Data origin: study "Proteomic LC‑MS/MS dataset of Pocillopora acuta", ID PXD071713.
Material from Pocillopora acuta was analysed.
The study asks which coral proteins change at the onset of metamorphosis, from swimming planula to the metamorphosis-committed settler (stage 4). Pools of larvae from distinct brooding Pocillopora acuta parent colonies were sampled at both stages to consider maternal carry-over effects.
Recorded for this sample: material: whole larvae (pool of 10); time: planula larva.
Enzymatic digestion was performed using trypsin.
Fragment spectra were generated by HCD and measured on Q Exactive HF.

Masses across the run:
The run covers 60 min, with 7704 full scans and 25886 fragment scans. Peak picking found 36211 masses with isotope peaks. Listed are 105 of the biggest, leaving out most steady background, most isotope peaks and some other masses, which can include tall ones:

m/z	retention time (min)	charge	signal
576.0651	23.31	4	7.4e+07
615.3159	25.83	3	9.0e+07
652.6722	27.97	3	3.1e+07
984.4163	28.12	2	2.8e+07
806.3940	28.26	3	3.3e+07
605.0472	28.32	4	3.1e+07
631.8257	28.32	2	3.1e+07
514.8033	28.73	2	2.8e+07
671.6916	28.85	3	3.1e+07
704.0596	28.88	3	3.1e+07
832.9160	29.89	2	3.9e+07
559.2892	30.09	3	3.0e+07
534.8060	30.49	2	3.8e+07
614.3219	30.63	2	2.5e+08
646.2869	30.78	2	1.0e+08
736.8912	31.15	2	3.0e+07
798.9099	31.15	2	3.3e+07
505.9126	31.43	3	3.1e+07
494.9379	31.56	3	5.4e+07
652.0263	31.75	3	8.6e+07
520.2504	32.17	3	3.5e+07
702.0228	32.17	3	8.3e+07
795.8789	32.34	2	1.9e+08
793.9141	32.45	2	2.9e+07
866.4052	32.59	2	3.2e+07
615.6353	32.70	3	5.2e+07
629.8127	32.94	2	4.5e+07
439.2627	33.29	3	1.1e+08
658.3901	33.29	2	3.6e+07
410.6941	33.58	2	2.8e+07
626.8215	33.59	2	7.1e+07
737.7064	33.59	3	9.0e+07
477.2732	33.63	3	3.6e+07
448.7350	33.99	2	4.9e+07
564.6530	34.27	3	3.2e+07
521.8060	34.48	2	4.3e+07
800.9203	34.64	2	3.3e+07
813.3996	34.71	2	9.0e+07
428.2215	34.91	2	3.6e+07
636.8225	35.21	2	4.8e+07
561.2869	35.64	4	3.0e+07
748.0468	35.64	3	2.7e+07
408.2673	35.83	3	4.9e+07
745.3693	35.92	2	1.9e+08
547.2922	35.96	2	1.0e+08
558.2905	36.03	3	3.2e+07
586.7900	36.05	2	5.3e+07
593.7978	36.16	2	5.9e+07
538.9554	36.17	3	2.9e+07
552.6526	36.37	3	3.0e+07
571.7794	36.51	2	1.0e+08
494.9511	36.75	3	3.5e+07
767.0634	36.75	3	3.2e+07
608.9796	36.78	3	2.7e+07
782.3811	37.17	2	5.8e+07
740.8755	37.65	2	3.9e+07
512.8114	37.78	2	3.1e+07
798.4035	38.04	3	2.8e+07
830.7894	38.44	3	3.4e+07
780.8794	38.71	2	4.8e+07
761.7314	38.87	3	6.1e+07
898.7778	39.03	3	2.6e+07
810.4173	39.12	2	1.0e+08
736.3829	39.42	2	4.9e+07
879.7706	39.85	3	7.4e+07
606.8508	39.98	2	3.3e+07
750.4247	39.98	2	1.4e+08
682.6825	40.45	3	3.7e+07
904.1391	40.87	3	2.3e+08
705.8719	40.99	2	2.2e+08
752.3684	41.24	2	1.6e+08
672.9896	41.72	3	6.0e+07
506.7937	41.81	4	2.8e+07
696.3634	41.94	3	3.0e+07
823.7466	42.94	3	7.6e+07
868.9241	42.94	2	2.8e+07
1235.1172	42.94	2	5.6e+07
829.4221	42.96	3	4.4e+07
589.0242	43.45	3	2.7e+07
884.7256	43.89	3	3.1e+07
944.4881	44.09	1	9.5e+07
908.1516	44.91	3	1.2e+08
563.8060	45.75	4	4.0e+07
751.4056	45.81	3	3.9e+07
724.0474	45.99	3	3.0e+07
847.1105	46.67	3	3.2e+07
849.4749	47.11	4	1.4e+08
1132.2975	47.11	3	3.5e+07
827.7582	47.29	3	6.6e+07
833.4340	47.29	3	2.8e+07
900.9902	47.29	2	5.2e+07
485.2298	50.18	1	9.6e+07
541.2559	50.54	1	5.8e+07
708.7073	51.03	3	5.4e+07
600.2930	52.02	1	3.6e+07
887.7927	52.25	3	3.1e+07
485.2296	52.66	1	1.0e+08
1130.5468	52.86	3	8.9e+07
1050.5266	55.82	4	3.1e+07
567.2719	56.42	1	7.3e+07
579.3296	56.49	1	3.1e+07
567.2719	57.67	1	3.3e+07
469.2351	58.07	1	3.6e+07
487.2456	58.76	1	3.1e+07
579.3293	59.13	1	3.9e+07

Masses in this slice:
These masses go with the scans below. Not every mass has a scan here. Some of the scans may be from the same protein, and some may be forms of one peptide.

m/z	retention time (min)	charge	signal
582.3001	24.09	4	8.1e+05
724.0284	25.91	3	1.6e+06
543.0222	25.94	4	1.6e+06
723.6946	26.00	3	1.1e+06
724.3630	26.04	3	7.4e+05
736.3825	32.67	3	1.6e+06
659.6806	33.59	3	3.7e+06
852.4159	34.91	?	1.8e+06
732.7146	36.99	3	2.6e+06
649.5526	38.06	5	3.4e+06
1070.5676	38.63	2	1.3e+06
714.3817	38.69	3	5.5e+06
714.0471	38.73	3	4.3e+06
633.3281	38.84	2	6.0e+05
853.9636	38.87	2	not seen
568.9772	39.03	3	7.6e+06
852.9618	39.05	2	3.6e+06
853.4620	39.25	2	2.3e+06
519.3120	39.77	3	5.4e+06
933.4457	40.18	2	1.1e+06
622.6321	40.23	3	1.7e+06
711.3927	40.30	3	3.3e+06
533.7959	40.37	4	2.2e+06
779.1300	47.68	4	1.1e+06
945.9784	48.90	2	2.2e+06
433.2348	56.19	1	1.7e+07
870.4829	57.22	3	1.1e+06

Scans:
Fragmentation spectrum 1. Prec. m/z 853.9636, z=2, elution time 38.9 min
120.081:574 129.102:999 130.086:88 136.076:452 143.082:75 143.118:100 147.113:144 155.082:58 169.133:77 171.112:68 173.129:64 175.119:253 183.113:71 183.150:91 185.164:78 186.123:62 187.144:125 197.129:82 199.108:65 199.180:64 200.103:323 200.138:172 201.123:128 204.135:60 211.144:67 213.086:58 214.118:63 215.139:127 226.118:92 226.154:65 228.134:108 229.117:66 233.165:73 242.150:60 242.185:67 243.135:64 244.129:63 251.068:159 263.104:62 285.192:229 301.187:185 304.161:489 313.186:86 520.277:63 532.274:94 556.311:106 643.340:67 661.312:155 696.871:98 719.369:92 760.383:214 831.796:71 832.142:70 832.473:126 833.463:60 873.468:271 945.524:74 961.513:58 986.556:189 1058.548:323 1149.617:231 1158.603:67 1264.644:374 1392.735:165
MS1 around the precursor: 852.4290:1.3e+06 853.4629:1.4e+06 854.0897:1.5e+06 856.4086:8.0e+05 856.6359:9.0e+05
Peptide: AAGLKDYLLVELDER selected as M+2 [very high]
Assignments: 175.119 -> y1+, 304.161 -> y2+, 532.274 -> y4+, 661.312 -> y5+, 760.383 -> y6+, 873.468 -> y7+, 986.556 -> y8+, 1149.617 -> y9+, 1264.644 -> y10+, 1392.735 -> y11+, 696.871 -> y11++, 143.082 -> b2+, 200.103 -> b3+, 313.186 -> b4+, 556.311 -> b6+, 719.369 -> b7+, 285.192 -> a4+, 143.118 -> int(GL-CO), 171.112 -> int(GL), 201.123 -> int(VE-CO), 215.139 -> int(EL-CO), 229.117 -> int(VE), 242.150 -> int(AGL), 242.185 -> int(LK), 243.135 -> int(EL), 244.129 -> int(KD), 520.277 -> int(LKDY), 136.076 -> immonium Y

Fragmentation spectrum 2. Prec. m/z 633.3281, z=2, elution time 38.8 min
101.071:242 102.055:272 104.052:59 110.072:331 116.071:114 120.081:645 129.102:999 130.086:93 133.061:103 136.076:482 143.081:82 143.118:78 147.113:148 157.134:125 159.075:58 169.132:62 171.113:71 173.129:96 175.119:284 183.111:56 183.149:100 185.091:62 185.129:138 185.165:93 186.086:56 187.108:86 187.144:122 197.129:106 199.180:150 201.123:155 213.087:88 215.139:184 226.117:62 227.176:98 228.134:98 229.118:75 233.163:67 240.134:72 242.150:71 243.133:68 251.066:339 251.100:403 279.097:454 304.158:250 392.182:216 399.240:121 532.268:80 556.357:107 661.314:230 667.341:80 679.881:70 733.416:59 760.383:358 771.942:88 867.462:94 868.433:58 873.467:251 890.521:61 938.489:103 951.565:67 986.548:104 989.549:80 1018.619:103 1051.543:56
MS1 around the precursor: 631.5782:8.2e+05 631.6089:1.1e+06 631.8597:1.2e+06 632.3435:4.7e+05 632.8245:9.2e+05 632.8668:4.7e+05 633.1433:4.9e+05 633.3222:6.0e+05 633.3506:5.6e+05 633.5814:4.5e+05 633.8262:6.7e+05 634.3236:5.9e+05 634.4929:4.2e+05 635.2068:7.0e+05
Peptide: DYLLVELDER selected as M+1 [very high]
Assignments: 175.119 -> y1+, 304.158 -> y2+, 532.268 -> y4+, 661.314 -> y5+, 760.383 -> y6+, 873.467 -> y7+, 986.548 -> y8+, 279.097 -> b2+, 392.182 -> b3+, 251.100 -> a2+, 102.055 -> immonium E, 136.076 -> immonium Y

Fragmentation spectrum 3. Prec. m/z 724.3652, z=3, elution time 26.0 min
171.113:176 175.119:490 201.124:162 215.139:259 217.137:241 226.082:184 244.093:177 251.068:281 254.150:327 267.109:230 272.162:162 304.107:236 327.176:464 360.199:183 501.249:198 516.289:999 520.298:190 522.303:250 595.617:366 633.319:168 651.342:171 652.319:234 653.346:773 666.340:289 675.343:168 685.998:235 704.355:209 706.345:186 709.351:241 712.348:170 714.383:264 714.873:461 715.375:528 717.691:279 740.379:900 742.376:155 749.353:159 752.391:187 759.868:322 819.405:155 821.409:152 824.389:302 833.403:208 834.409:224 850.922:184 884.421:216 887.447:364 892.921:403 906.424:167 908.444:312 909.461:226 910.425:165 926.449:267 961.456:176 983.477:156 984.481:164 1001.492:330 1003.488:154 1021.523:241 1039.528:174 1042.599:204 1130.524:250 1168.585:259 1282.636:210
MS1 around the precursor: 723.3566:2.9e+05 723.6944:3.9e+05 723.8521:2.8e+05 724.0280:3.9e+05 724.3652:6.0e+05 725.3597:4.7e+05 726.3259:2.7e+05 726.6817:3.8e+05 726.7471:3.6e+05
Peptide: LTGLHETSSIENFSHGVANR selected as M+2 [very high]
Assignments: 175.119 -> y1+, 360.199 -> y3+, 516.289 -> y5+, 653.346 -> y6+, 327.176 -> y6++, 740.379 -> y7+, 887.447 -> y8+, 1001.492 -> y9+, 501.249 -> y9++, 1130.524 -> y10+, 709.351 -> y13++, 759.868 -> y14++, 824.389 -> y15++, 892.921 -> y16++, 652.319 -> y18+++, 685.998 -> y19+++, 215.139 -> b2+, 272.162 -> b3+, 522.303 -> b5+, 651.342 -> b6+, 752.391 -> b7+, 926.449 -> b9+, 1168.585 -> b11+, 1282.636 -> b12+, 983.477 -> y9-H2O+, 254.150 -> b3-H2O+, 821.409 -> b8-H2O+, 908.444 -> b9-H2O+, 1021.523 -> b10-H2O+, 706.345 -> b13-H2O++, 717.691 -> p-H2O+++, 171.113 -> int(GL), 201.124 -> int(SI), 226.082 -> int(EN-H2O), 244.093 -> int(EN), 267.109 -> int(HE), 984.481 -> y9-H2O+ iso1

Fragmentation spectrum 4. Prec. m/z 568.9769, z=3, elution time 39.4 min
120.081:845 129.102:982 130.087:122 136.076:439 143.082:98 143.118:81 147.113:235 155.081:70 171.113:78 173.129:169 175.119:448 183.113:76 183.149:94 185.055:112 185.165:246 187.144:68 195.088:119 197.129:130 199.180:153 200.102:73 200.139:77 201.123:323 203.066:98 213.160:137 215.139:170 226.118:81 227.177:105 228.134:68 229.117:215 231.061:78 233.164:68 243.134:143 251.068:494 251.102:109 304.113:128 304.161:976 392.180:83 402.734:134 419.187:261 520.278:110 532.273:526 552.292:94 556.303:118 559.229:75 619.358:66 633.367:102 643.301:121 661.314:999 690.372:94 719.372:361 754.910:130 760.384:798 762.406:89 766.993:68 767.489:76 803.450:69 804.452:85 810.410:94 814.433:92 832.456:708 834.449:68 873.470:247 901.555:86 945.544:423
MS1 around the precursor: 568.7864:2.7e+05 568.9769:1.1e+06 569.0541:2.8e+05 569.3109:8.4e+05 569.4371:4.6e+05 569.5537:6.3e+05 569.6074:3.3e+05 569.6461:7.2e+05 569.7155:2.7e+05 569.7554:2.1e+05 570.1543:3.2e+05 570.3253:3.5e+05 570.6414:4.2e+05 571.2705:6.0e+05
Peptide: AAGLKDYLLVELDER [very high]
Assignments: 175.119 -> y1+, 304.161 -> y2+, 419.187 -> y3+, 532.273 -> y4+, 661.314 -> y5+, 760.384 -> y6+, 873.470 -> y7+, 143.082 -> b2+, 200.102 -> b3+, 556.303 -> b6+, 719.372 -> b7+, 832.456 -> b8+, 945.544 -> b9+, 643.301 -> y5-H2O+, 143.118 -> int(GL-CO), 171.113 -> int(GL), 185.165 -> int(LV-CO), 199.180 -> int(LL-CO), 201.123 -> int(VE-CO), 213.160 -> int(LV), 215.139 -> int(EL-CO), 227.177 -> int(LL), 229.117 -> int(VE), 243.134 -> int(EL), 392.180 -> int(DYL), 520.278 -> int(LKDY), 136.076 -> immonium Y

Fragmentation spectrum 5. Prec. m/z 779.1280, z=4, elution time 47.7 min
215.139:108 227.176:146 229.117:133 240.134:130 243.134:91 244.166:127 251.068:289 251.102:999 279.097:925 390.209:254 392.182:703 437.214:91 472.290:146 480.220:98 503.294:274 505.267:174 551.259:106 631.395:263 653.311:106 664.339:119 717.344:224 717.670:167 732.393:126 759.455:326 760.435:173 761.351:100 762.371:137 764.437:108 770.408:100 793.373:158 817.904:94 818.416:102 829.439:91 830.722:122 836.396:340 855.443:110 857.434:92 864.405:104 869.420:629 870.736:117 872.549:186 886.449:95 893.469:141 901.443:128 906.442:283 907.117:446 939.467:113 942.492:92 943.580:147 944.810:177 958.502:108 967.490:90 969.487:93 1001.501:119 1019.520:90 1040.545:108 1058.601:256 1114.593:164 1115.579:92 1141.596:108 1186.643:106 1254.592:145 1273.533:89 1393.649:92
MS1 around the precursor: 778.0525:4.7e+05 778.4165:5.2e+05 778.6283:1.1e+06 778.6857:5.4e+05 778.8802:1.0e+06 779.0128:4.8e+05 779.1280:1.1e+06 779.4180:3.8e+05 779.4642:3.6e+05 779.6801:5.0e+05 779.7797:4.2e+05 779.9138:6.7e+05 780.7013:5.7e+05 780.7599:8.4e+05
Peptide: DYLLVELDERDDGDEFQDALQKITGGR selected as M+3 [moderate]; or DYLLVELDERDDGDEFQ[Deamidated]DALQKITGGR selected as M+2 [very low]
Assignments under the best match: 390.209 -> y4+, 503.294 -> y5+, 631.395 -> y6+, 759.455 -> y7+, 943.580 -> y9+, 472.290 -> y9++, 1058.601 -> y10+, 1186.643 -> y11+, 817.904 -> y15++, 717.344 -> y19+++, 793.373 -> y21+++, 836.396 -> y22+++, 869.420 -> y23+++, 907.117 -> y24+++, 944.810 -> y25+++, 279.097 -> b2+, 392.182 -> b3+, 505.267 -> b4+, 251.102 -> a2+, 215.139 -> int(IT), 227.176 -> int(LL), 229.117 -> int(VE), 243.134 -> int(EL)

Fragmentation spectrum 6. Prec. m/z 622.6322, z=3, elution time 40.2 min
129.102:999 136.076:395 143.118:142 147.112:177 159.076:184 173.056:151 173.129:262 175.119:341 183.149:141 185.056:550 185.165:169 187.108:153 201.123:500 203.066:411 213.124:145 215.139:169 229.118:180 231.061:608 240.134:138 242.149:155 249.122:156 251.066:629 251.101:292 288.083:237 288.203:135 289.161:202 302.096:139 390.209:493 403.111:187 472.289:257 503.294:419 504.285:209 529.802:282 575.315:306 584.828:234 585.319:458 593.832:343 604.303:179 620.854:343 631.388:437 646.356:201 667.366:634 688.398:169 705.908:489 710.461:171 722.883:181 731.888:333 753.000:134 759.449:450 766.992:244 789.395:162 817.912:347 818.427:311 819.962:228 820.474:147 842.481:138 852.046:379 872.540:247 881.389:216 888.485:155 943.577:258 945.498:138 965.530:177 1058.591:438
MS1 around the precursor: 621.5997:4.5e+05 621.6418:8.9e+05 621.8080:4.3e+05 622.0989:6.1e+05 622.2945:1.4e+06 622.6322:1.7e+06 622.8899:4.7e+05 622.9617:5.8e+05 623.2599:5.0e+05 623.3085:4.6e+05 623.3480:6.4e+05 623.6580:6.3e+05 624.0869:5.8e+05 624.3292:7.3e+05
Peptide: DDGDEFQDALQKITGGR selected as M+1 [very high]
Assignments: 175.119 -> y1+, 289.161 -> y3+, 390.209 -> y4+, 503.294 -> y5+, 631.388 -> y6+, 759.449 -> y7+, 872.540 -> y8+, 943.577 -> y9+, 472.289 -> y9++, 1058.591 -> y10+, 529.802 -> y10++, 593.832 -> y11++, 667.366 -> y12++, 731.888 -> y13++, 789.395 -> y14++, 817.912 -> y15++, 231.061 -> b2+, 288.083 -> b3+, 403.111 -> b4+, 584.828 -> y11-H2O++, 585.319 -> y11-NH3++, 722.883 -> y13-H2O++, 203.066 -> a2+, 159.076 -> int(TG), 173.056 -> int(DG), 215.139 -> int(IT), 242.149 -> int(LQ)

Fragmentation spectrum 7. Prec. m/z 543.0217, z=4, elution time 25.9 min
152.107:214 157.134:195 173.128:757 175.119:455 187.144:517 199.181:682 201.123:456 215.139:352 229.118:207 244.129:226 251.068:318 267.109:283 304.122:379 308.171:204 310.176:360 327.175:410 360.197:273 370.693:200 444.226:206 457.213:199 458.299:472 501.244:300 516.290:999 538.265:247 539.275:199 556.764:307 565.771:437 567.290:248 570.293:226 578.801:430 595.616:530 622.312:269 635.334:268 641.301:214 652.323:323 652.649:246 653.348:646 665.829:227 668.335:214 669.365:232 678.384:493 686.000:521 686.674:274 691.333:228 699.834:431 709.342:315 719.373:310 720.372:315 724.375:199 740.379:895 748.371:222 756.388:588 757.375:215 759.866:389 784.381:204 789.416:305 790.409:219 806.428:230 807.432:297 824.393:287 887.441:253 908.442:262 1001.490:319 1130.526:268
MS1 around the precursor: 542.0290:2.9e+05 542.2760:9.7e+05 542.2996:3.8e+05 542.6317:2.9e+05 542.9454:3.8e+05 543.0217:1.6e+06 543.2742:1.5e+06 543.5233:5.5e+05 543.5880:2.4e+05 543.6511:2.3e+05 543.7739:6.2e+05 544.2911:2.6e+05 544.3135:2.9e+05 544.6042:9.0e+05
Peptide: LTGLHETSSIENFSHGVANR [very high]
Assignments: 175.119 -> y1+, 360.197 -> y3+, 516.290 -> y5+, 653.348 -> y6+, 327.175 -> y6++, 740.379 -> y7+, 370.693 -> y7++, 887.441 -> y8+, 444.226 -> y8++, 1001.490 -> y9+, 501.244 -> y9++, 1130.526 -> y10+, 565.771 -> y10++, 622.312 -> y11++, 665.829 -> y12++, 709.342 -> y13++, 759.866 -> y14++, 824.393 -> y15++, 595.616 -> y16+++, 652.323 -> y18+++, 686.000 -> y19+++, 215.139 -> b2+, 556.764 -> y10-H2O++, 908.442 -> b9-H2O+, 187.144 -> a2+, 173.128 -> int(SI-CO), 201.123 -> int(SI), 267.109 -> int(HE), 308.171 -> int(GLH)

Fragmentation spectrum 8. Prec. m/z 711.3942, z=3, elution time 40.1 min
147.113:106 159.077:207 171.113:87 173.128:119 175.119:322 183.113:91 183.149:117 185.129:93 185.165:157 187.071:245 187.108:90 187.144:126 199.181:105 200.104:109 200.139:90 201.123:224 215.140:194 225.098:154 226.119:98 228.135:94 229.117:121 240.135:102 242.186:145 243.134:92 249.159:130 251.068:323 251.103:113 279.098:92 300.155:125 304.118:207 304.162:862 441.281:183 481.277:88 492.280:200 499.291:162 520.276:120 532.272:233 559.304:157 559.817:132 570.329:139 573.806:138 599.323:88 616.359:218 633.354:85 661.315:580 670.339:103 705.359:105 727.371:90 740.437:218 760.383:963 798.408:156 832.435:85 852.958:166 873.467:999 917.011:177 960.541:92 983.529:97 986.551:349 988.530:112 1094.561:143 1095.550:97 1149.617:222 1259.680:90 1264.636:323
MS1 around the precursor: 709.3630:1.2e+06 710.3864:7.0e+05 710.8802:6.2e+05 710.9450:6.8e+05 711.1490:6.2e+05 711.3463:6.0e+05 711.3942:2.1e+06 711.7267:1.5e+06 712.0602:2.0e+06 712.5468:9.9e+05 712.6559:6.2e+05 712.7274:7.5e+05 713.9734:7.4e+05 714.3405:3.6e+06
Relative to scan 4, the neutral mass is about 427.25 Da heavier. Recurring here: that scan's y1+, y2+, y4+, y5+, y6+ and y7+. Moved by the same mass: that scan's b2+ to 570.329 (b6+ here).
Peptide: DALKAAGLKDYLLVELDER [very high]
Assignments: 175.119 -> y1+, 304.162 -> y2+, 532.272 -> y4+, 661.315 -> y5+, 760.383 -> y6+, 873.467 -> y7+, 986.551 -> y8+, 1149.617 -> y9+, 1264.636 -> y10+, 852.958 -> y15++, 917.011 -> y16++, 187.071 -> b2+, 300.155 -> b3+, 499.291 -> b5+, 570.329 -> b6+, 740.437 -> b8+, 492.280 -> b10++, 573.806 -> b11++, 481.277 -> b5-H2O+, 159.077 -> a2+, 171.113 -> int(GL), 185.129 -> int(AL), 200.104 -> int(AAG), 200.139 -> int(KA), 201.123 -> int(VE-CO), 215.140 -> int(EL-CO), 229.117 -> int(VE), 242.186 -> int(LK), 243.134 -> int(EL), 251.103 -> int(DY-CO), 279.098 -> int(DY), 520.276 -> int(LKDY)

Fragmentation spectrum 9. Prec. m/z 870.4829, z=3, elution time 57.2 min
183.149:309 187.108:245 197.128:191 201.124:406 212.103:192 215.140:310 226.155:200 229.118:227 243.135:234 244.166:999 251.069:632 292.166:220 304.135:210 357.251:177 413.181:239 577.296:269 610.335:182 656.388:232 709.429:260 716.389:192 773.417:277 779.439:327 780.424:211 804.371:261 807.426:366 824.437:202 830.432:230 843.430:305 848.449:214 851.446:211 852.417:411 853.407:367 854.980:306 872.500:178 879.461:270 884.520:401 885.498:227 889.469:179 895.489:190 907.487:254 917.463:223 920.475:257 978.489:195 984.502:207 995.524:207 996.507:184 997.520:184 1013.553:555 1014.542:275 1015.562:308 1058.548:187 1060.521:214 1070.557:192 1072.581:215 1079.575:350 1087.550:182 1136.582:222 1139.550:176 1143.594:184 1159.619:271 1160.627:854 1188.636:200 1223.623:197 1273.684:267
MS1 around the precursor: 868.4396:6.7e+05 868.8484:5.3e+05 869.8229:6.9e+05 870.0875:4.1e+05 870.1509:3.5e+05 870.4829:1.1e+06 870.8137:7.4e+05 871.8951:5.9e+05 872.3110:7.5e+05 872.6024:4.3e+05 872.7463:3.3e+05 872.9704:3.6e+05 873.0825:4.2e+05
Peptide: YKGDLPVKVTSFLFEDLGELLPK selected as M+1 [very high]
Assignments: 244.166 -> y2+, 357.251 -> y3+, 656.388 -> y6+, 884.520 -> y8+, 1013.553 -> y9+, 1160.627 -> y10+, 1273.684 -> y11+, 292.166 -> b2+, 577.296 -> b5+, 773.417 -> b7+, 920.475 -> b16++, 226.155 -> y2-H2O+, 995.524 -> y9-H2O+, 996.507 -> y9-NH3+, 1143.594 -> y10-NH3+, 716.389 -> b13-NH3++

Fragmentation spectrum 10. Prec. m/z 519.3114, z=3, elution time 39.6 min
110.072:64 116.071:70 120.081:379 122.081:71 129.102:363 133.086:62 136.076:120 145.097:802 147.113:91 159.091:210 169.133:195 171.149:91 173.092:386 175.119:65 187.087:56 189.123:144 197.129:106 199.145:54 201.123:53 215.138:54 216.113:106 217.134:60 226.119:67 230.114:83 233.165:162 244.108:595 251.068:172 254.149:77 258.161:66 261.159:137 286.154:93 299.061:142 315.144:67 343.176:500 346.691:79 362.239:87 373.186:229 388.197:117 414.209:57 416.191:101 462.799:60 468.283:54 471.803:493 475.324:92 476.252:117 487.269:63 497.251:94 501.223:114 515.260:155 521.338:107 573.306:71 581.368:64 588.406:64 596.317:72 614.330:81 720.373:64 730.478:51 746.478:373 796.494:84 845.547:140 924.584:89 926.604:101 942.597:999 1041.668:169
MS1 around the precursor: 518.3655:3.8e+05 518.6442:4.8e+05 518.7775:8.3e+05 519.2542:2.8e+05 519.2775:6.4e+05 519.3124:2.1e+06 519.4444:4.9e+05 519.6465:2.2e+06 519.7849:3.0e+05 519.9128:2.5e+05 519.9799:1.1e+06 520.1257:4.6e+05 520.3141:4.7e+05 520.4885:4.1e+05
Peptide: TAGWVVPVGTLLSKK [very high]
Assignments: 147.113 -> y1+, 362.239 -> y3+, 475.324 -> y4+, 588.406 -> y5+, 746.478 -> y7+, 845.547 -> y8+, 942.597 -> y9+, 471.803 -> y9++, 1041.668 -> y10+, 521.338 -> y10++, 173.092 -> b2+, 230.114 -> b3+, 416.191 -> b4+, 515.260 -> b5+, 614.330 -> b6+, 129.102 -> y1-H2O+, 924.584 -> y9-H2O+, 462.799 -> y9-H2O++, 497.251 -> b5-H2O+, 596.317 -> b6-H2O+, 145.097 -> a2+, 388.197 -> a4+, 487.269 -> a5+, 169.133 -> int(VP-CO), 171.149 -> int(VV-CO), 197.129 -> int(VP), 199.145 -> int(VV), 201.123 -> int(LS), 215.138 -> int(TL), 216.113 -> int(GW-CO), 244.108 -> int(GW), 254.149 -> int(PVG), 258.161 -> int(WV-CO), 286.154 -> int(WV), 315.144 -> int(AGW), 343.176 -> int(GWV), 468.283 -> int(PVGTL), 581.368 -> int(PVGTLL), 159.091 -> immonium W

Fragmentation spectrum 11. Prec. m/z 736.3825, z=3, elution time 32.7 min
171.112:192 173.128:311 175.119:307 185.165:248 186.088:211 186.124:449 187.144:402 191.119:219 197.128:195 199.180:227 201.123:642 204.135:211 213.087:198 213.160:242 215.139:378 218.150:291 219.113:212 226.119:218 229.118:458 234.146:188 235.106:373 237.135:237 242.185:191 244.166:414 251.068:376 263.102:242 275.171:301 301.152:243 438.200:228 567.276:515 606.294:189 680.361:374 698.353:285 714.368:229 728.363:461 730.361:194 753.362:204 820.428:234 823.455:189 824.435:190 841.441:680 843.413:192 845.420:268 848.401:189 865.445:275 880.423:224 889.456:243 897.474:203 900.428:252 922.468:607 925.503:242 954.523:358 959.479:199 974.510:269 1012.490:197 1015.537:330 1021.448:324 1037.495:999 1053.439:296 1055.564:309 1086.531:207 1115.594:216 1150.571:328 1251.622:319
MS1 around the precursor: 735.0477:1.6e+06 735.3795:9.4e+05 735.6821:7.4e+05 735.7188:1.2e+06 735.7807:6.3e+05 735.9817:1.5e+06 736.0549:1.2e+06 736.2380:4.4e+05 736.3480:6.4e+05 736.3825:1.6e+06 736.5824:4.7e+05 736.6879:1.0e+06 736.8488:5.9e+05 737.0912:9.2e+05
Peptide: IKDGQADLITLDGGEIYEAGK selected as M+1 [high]
Assignments: 204.135 -> y2+, 275.171 -> y3+, 567.276 -> y5+, 680.361 -> y6+, 698.353 -> y20+++, 242.185 -> b2+, 728.363 -> b7+, 841.441 -> b8+, 954.523 -> b9+, 1055.564 -> b10+, 820.428 -> b16++, 186.124 -> y2-H2O+, 1021.448 -> y10-NH3+, 301.152 -> int(KDG)

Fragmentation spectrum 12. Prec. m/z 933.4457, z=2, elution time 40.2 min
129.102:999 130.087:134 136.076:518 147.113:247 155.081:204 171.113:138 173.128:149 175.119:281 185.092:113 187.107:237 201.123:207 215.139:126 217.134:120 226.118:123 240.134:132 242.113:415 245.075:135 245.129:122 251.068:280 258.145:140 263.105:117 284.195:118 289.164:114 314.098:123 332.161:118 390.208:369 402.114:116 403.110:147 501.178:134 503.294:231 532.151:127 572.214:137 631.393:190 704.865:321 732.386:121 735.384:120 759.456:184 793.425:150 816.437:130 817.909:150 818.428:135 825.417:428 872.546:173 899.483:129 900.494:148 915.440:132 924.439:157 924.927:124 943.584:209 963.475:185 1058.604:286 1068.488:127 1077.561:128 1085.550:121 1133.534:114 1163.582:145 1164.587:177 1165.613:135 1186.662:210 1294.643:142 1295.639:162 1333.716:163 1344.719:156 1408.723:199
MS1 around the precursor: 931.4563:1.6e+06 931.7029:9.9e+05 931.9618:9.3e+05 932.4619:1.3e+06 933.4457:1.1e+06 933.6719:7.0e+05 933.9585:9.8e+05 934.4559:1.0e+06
Peptide: DDGDEFQDALQKITGGR selected as M+1 [very high]
Assignments: 175.119 -> y1+, 289.164 -> y3+, 390.208 -> y4+, 503.294 -> y5+, 631.393 -> y6+, 759.456 -> y7+, 872.546 -> y8+, 943.584 -> y9+, 1058.604 -> y10+, 1186.662 -> y11+, 1333.716 -> y12+, 817.909 -> y15++, 403.110 -> b4+, 532.151 -> b5+, 924.439 -> p-NH3++

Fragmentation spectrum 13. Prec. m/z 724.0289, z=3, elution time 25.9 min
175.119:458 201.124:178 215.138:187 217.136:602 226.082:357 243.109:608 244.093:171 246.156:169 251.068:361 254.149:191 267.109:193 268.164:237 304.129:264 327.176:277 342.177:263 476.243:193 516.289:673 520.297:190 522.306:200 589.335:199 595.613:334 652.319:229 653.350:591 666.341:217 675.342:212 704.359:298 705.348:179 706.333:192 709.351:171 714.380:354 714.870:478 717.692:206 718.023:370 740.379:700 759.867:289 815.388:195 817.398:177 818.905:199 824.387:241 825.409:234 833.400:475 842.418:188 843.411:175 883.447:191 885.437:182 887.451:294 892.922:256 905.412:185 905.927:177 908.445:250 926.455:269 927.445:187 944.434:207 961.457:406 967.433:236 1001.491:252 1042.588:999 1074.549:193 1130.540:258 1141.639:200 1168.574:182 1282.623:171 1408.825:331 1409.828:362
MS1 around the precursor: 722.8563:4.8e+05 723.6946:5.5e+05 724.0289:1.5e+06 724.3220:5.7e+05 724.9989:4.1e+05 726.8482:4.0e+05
Peptide: LTGLHETSSIENFSHGVANR selected as M+1 [very high]
Assignments: 175.119 -> y1+, 516.289 -> y5+, 653.350 -> y6+, 327.176 -> y6++, 740.379 -> y7+, 887.451 -> y8+, 1001.491 -> y9+, 1130.540 -> y10+, 709.351 -> y13++, 759.867 -> y14++, 824.387 -> y15++, 892.922 -> y16++, 652.319 -> y18+++, 215.138 -> b2+, 522.306 -> b5+, 926.455 -> b9+, 1168.574 -> b11+, 1282.623 -> b12+, 815.388 -> y15-H2O++, 254.149 -> b3-H2O+, 908.445 -> b9-H2O+, 706.333 -> b13-H2O++, 717.692 -> p-H2O+++, 718.023 -> p-NH3+++, 342.177 -> int(GVAN)

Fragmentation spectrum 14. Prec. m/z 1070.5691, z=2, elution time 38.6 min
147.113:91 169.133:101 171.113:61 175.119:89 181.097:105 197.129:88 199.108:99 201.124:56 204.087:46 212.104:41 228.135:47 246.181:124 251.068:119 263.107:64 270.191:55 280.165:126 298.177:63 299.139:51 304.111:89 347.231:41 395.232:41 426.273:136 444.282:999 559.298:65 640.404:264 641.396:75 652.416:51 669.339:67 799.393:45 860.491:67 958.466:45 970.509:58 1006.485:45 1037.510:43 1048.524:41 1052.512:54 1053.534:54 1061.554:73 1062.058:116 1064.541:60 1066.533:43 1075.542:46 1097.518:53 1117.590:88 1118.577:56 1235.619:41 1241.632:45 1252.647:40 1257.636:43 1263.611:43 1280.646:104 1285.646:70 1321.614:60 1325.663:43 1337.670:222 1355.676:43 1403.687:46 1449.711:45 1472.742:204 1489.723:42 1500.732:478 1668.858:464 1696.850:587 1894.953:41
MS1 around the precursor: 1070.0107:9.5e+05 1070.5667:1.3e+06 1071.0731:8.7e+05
Peptide: RIPVSVTCNFYGYPVPTVK [high]
Assignments: 147.113 -> y1+, 246.181 -> y2+, 347.231 -> y3+, 444.282 -> y4+, 640.404 -> y6+, 860.491 -> y8+, 270.191 -> b2+, 652.416 -> b6+, 970.509 -> b9+, 1117.590 -> b10+, 559.298 -> b10++, 1280.646 -> b11+, 1337.670 -> b12+, 669.339 -> b12++, 1500.732 -> b13+, 799.393 -> b14++, 1696.850 -> b15+, 1894.953 -> b17+, 426.273 -> y4-H2O+, 1263.611 -> b11-NH3+, 1252.647 -> a11+, 1472.742 -> a13+, 1668.858 -> a15+, 1061.554 -> p-H2O++, 1062.058 -> p-NH3++, 169.133 -> int(PV-CO), 171.113 -> int(PT-CO), 181.097 -> int(PT-H2O), 197.129 -> int(PV), 199.108 -> int(PT), 201.124 -> int(VT), 280.165 -> int(VPT-H2O), 298.177 -> int(VPT), 395.232 -> int(PVPT)

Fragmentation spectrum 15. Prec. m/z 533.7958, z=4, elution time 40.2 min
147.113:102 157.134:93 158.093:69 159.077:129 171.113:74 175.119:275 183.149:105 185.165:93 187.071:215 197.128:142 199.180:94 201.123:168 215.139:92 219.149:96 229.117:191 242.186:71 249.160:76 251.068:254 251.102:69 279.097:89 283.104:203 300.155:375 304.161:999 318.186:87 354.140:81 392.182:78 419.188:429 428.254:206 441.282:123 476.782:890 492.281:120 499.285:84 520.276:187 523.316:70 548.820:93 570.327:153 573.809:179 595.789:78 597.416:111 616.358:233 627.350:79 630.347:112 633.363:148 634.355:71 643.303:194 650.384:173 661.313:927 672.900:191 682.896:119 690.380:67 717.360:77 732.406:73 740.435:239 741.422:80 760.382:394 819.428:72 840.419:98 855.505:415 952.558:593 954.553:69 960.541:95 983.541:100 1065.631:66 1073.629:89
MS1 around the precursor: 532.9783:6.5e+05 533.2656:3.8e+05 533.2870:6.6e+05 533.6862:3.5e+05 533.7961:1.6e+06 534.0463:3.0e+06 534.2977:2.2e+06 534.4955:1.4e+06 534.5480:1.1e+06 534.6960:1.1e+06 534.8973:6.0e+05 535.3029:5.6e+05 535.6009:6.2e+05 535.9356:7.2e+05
Same neutral mass as scan 8, in a different charge state and at about the same time. Shared peaks include scan 8's b6+, b8+, b10++, b11++, y1+, y2+, y5+ and y6+.
Peptide: DALKAAGLKDYLLVELDER [very high]
Assignments: 175.119 -> y1+, 304.161 -> y2+, 419.188 -> y3+, 661.313 -> y5+, 760.382 -> y6+, 187.071 -> b2+, 300.155 -> b3+, 428.254 -> b4+, 499.285 -> b5+, 570.327 -> b6+, 627.350 -> b7+, 740.435 -> b8+, 983.541 -> b10+, 492.281 -> b10++, 573.809 -> b11++, 630.347 -> b12++, 158.093 -> y1-NH3+, 643.303 -> y5-H2O+, 159.077 -> a2+, 171.113 -> int(GL), 201.123 -> int(VE-CO), 229.117 -> int(VE), 242.186 -> int(LK), 251.102 -> int(DY-CO), 279.097 -> int(DY), 392.182 -> int(DYL), 520.276 -> int(LKDY)

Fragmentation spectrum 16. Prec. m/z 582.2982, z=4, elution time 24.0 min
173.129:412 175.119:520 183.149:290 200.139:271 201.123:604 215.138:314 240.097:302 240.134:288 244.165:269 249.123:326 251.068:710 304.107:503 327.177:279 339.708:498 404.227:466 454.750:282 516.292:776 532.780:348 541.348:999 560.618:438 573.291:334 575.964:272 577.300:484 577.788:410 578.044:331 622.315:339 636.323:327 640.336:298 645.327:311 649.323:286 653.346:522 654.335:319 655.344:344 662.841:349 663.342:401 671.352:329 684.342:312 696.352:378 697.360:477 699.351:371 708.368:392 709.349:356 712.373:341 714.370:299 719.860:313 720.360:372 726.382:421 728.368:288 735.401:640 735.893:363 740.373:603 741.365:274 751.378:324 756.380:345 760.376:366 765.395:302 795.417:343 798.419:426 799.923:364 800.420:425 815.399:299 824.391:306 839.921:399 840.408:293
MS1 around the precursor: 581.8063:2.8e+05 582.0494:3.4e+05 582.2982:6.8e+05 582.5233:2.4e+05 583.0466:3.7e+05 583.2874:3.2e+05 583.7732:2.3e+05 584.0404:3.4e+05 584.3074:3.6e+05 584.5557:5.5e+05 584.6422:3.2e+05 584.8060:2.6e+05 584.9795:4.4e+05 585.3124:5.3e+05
Peptide: RLTGLHETSSIENFSHGVANR selected as M+1 [very high]
Assignments: 175.119 -> y1+, 516.292 -> y5+, 653.346 -> y6+, 327.177 -> y6++, 740.373 -> y7+, 622.315 -> y11++, 709.349 -> y13++, 824.391 -> y15++, 541.348 -> b5+, 339.708 -> b6++, 404.227 -> b7++, 454.750 -> b8++, 662.841 -> b12++, 719.860 -> b13++, 636.323 -> y6-NH3+, 815.399 -> y15-H2O++, 532.780 -> b10-H2O++, 654.335 -> b12-NH3++, 577.788 -> p-NH3++++, 578.044 -> p-NH3++++ iso1, 663.342 -> b12++ iso1, 720.360 -> b13++ iso1

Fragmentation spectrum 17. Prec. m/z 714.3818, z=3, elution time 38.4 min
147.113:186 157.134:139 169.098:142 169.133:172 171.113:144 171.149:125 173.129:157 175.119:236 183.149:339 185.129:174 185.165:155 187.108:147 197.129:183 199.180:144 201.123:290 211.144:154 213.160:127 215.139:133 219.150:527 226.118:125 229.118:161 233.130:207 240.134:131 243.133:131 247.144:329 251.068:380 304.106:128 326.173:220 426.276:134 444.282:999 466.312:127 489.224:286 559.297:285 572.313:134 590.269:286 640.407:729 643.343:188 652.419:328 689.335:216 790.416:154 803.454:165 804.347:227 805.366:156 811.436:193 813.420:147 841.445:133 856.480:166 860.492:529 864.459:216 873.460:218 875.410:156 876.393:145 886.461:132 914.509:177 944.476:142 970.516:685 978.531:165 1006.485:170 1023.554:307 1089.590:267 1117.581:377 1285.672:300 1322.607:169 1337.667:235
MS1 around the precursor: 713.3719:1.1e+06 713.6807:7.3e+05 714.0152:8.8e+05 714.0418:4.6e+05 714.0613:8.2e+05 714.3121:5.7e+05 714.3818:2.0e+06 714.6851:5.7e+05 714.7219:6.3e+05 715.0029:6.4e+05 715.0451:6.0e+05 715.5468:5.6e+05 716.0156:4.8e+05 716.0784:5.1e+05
Peptide: RIPVSVTCNFYGYPVPTVK selected as M+1 [high]
Assignments: 147.113 -> y1+, 444.282 -> y4+, 640.407 -> y6+, 803.454 -> y7+, 860.492 -> y8+, 1023.554 -> y9+, 466.312 -> b4+, 652.419 -> b6+, 856.480 -> b8+, 970.516 -> b9+, 1117.581 -> b10+, 559.297 -> b10++, 1337.667 -> b12+, 426.276 -> y4-H2O+, 175.119 -> b3-H2O++, 1089.590 -> a10+

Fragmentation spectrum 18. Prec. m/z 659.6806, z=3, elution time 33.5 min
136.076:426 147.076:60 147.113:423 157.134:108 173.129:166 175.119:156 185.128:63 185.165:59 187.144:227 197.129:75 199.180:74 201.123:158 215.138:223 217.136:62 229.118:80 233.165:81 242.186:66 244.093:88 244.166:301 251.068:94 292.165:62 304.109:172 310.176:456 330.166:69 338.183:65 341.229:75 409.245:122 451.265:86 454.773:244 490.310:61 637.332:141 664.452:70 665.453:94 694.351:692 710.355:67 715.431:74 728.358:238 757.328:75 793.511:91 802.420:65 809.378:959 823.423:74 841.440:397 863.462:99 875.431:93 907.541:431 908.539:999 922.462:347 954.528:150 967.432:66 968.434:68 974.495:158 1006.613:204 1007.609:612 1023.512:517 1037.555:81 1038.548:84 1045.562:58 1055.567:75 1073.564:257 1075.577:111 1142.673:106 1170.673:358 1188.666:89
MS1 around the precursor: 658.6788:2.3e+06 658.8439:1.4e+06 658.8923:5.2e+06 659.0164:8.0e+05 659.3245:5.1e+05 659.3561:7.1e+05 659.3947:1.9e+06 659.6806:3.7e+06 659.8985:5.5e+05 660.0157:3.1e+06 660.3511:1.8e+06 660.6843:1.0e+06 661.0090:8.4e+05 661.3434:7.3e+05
Peptide: IKNGEADLITLDGGEIYR [very high]
Assignments: 175.119 -> y1+, 338.183 -> y2+, 451.265 -> y3+, 637.332 -> y5+, 694.351 -> y6+, 809.378 -> y7+, 922.462 -> y8+, 1023.512 -> y9+, 242.186 -> b2+, 728.358 -> b7+, 841.440 -> b8+, 954.528 -> b9+, 1055.567 -> b10+, 823.423 -> b8-H2O+, 1037.555 -> b10-H2O+, 1038.548 -> b10-NH3+, 244.093 -> int(GGE), 330.166 -> int(TLD), 136.076 -> immonium Y
Another precursor seems to contribute: ALRLPLQDVYK, charge 2, m/z 658.39; its peaks: 147.113 -> y1+, 185.128 -> b2+, 310.176 -> y2+, 341.229 -> b3+, 409.245 -> y3+, 664.452 -> b6+, 907.541 -> b8+

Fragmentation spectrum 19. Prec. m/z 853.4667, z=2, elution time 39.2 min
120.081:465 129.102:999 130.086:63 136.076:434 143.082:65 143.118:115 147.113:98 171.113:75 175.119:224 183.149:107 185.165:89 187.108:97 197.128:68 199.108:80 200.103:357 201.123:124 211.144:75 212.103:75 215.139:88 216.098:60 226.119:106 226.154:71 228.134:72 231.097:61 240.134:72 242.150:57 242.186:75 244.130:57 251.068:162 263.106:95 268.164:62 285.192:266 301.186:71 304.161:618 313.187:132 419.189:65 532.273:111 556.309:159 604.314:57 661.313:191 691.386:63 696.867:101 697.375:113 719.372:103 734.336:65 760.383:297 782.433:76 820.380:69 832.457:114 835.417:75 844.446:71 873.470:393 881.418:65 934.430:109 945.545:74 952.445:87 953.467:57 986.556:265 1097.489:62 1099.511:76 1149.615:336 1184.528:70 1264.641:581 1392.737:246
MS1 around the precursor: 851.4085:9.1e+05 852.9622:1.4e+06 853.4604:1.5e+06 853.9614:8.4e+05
Peptide: AAGLKDYLLVELDER selected as M+1 [very high]
Assignments: 175.119 -> y1+, 304.161 -> y2+, 419.189 -> y3+, 532.273 -> y4+, 661.313 -> y5+, 760.383 -> y6+, 873.470 -> y7+, 986.556 -> y8+, 1149.615 -> y9+, 1264.641 -> y10+, 1392.737 -> y11+, 696.867 -> y11++, 143.082 -> b2+, 200.103 -> b3+, 313.187 -> b4+, 556.309 -> b6+, 719.372 -> b7+, 832.457 -> b8+, 945.545 -> b9+, 285.192 -> a4+, 844.446 -> p-NH3++, 143.118 -> int(GL-CO), 171.113 -> int(GL), 242.150 -> int(AGL), 242.186 -> int(LK), 244.130 -> int(KD), 136.076 -> immonium Y

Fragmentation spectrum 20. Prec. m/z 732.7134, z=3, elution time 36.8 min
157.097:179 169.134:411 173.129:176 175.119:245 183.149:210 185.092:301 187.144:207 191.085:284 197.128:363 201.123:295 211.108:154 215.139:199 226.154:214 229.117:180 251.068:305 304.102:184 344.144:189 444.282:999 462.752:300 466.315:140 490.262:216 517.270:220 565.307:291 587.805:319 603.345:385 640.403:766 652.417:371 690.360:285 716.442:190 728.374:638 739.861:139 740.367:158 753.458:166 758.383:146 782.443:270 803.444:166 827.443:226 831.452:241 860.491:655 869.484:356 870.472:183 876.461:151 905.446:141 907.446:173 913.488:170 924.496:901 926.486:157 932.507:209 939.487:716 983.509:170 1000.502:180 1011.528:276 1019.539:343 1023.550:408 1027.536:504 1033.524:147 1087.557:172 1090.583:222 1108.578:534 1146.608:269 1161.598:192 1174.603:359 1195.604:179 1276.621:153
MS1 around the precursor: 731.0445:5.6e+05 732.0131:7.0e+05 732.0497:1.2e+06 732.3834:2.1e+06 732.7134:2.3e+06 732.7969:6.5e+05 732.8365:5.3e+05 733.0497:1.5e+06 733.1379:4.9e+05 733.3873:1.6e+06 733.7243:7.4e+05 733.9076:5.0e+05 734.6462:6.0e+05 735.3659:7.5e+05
Peptide: SMPKINSLESPSPVYSFVGR selected as M+1 [very high]
Assignments: 175.119 -> y1+, 565.307 -> y5+, 728.374 -> y6+, 827.443 -> y7+, 924.496 -> y8+, 462.752 -> y8++, 1011.528 -> y9+, 1108.578 -> y10+, 1195.604 -> y11+, 876.461 -> y16++, 758.383 -> b7+, 1000.502 -> b9+, 1087.557 -> b10+, 1090.583 -> y10-H2O+, 740.367 -> b7-H2O+, 191.085 -> a2+

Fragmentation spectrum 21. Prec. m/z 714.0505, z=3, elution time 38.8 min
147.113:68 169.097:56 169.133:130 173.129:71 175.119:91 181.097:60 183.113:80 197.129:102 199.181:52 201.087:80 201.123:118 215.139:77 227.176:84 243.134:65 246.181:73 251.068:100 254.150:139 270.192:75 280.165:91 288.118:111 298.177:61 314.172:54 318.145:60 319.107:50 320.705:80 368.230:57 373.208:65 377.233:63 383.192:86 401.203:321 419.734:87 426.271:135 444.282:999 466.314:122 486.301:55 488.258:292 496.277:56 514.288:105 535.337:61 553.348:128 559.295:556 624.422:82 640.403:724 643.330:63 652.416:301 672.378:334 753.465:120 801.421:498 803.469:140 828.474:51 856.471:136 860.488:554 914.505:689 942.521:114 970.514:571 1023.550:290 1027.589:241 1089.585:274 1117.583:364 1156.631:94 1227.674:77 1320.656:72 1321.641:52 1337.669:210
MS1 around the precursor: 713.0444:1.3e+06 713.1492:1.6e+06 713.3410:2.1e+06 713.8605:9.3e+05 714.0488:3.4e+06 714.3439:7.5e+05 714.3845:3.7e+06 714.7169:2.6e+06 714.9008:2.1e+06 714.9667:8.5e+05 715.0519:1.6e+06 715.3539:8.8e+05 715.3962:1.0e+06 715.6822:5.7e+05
The same neutral mass as scan 14, in a different charge state and at about the same time. Shared peaks include scan 14's b10+, b10++, b12+, y1+, y2+, y4+, y6+ and y8+.
Peptide: RIPVSVTCNFYGYPVPTVK [high]
Assignments: 147.113 -> y1+, 246.181 -> y2+, 444.282 -> y4+, 640.403 -> y6+, 320.705 -> y6++, 803.469 -> y7+, 860.488 -> y8+, 1023.550 -> y9+, 270.192 -> b2+, 466.314 -> b4+, 553.348 -> b5+, 652.416 -> b6+, 753.465 -> b7+, 377.233 -> b7++, 856.471 -> b8+, 970.514 -> b9+, 1117.583 -> b10+, 559.295 -> b10++, 1337.669 -> b12+, 426.271 -> y4-H2O+, 175.119 -> b3-H2O++, 535.337 -> b5-H2O+, 368.230 -> b7-H2O++, 419.734 -> b8-H2O++, 624.422 -> a6+, 828.474 -> a8+, 942.521 -> a9+, 1089.585 -> a10+, 169.133 -> int(PV-CO), 173.129 -> int(VT-CO), 183.113 -> int(VT-H2O), 197.129 -> int(PV), 201.123 -> int(VT), 280.165 -> int(VPT-H2O), 298.177 -> int(VPT), 318.145 -> int(GYP), 319.107 -> int(TCN)

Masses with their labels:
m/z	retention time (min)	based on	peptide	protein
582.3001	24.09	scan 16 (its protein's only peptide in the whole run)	RLTGLHETSSIENFSHGVANR selected as M+1	Glutamine synthetase (A0A3M6TF41) (rests on one peptide)
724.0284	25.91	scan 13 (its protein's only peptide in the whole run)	LTGLHETSSIENFSHGVANR selected as M+1	Glutamine synthetase (A0A3M6TF41) (rests on one peptide)
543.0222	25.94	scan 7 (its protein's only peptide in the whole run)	LTGLHETSSIENFSHGVANR	Glutamine synthetase (A0A3M6TF41) (rests on one peptide)
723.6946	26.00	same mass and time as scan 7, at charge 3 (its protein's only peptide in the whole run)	LTGLHETSSIENFSHGVANR	Glutamine synthetase (A0A3M6TF41) (rests on one peptide)
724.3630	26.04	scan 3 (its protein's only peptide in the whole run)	LTGLHETSSIENFSHGVANR selected as M+2	Glutamine synthetase (A0A3M6TF41) (rests on one peptide)
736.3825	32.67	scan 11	IKDGQADLITLDGGEIYEAGK selected as M+1	Transferrin-like domain-containing protein (A0AAU9XZC4)
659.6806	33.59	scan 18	IKNGEADLITLDGGEIYR	Transferrin-like domain-containing protein (A0AAU9XZC4)
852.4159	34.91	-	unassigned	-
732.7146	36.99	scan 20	SMPKINSLESPSPVYSFVGR selected as M+1	Uncharacterized protein (A0AAU9WNB8)
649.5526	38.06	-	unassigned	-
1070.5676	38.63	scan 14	RIPVSVTCNFYGYPVPTVK	Uncharacterized protein (A0AAU9WNB8)
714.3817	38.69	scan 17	RIPVSVTCNFYGYPVPTVK selected as M+1	Uncharacterized protein (A0AAU9WNB8)
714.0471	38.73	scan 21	RIPVSVTCNFYGYPVPTVK	Uncharacterized protein (A0AAU9WNB8)
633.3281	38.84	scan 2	DYLLVELDER selected as M+1	Glutaredoxin-2, mitochondrial (A0A3M6UI22)
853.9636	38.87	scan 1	AAGLKDYLLVELDER selected as M+2	Glutaredoxin-2, mitochondrial (A0A3M6UI22)
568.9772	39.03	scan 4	AAGLKDYLLVELDER	Glutaredoxin-2, mitochondrial (A0A3M6UI22)
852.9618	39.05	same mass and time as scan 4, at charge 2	AAGLKDYLLVELDER	Glutaredoxin-2, mitochondrial (A0A3M6UI22)
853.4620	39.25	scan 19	AAGLKDYLLVELDER selected as M+1	Glutaredoxin-2, mitochondrial (A0A3M6UI22)
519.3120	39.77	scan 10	TAGWVVPVGTLLSKK	Transferrin-like domain-containing protein (A0AAU9XZC4)
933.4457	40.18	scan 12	DDGDEFQDALQKITGGR selected as M+1	Glutaredoxin-2, mitochondrial (A0A3M6UI22)
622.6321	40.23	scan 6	DDGDEFQDALQKITGGR selected as M+1	Glutaredoxin-2, mitochondrial (A0A3M6UI22)
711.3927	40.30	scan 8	DALKAAGLKDYLLVELDER	Glutaredoxin-2, mitochondrial (A0A3M6UI22)
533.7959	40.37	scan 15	DALKAAGLKDYLLVELDER	Glutaredoxin-2, mitochondrial (A0A3M6UI22)
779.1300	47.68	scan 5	DYLLVELDERDDGDEFQDALQKITGGR selected as M+3 (uncertain)	Glutaredoxin-2, mitochondrial (A0A3M6UI22)
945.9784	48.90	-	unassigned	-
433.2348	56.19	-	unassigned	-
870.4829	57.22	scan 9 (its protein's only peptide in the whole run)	YKGDLPVKVTSFLFEDLGELLPK selected as M+1	G-protein coupled receptors family 2 profile 2 domain-containing protein (A0A3M6TLY8) (rests on one peptide)

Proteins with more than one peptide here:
- Scans 1, 2, 4, 5, 6, 8, 12, 15 and 19: 5 peptides of Glutaredoxin-2, mitochondrial (pdam_00015247, A0A3M6UI22, Pocillopora damicornis). These scans cover residues 65-100 of its 137 residues.
- Scans 3, 7, 13 and 16: 2 peptides of Glutamine synthetase (pdam_00018019, A0A3M6TF41, Pocillopora damicornis). These scans cover residues 325-345 of its 391 residues.
- Scans 10, 11 and 18: 3 peptides of Transferrin-like domain-containing protein (PMEA_00034045, A0AAU9XZC4, Pocillopora meandrina). These scans cover residues 71-91, 142-156 and 404-421 of its 721 residues.
- Scans 14, 17, 20 and 21: 2 peptides of Uncharacterized protein (PMEA_00008413, A0AAU9WNB8, Pocillopora meandrina). These scans cover residues 414-452 of its 823 residues.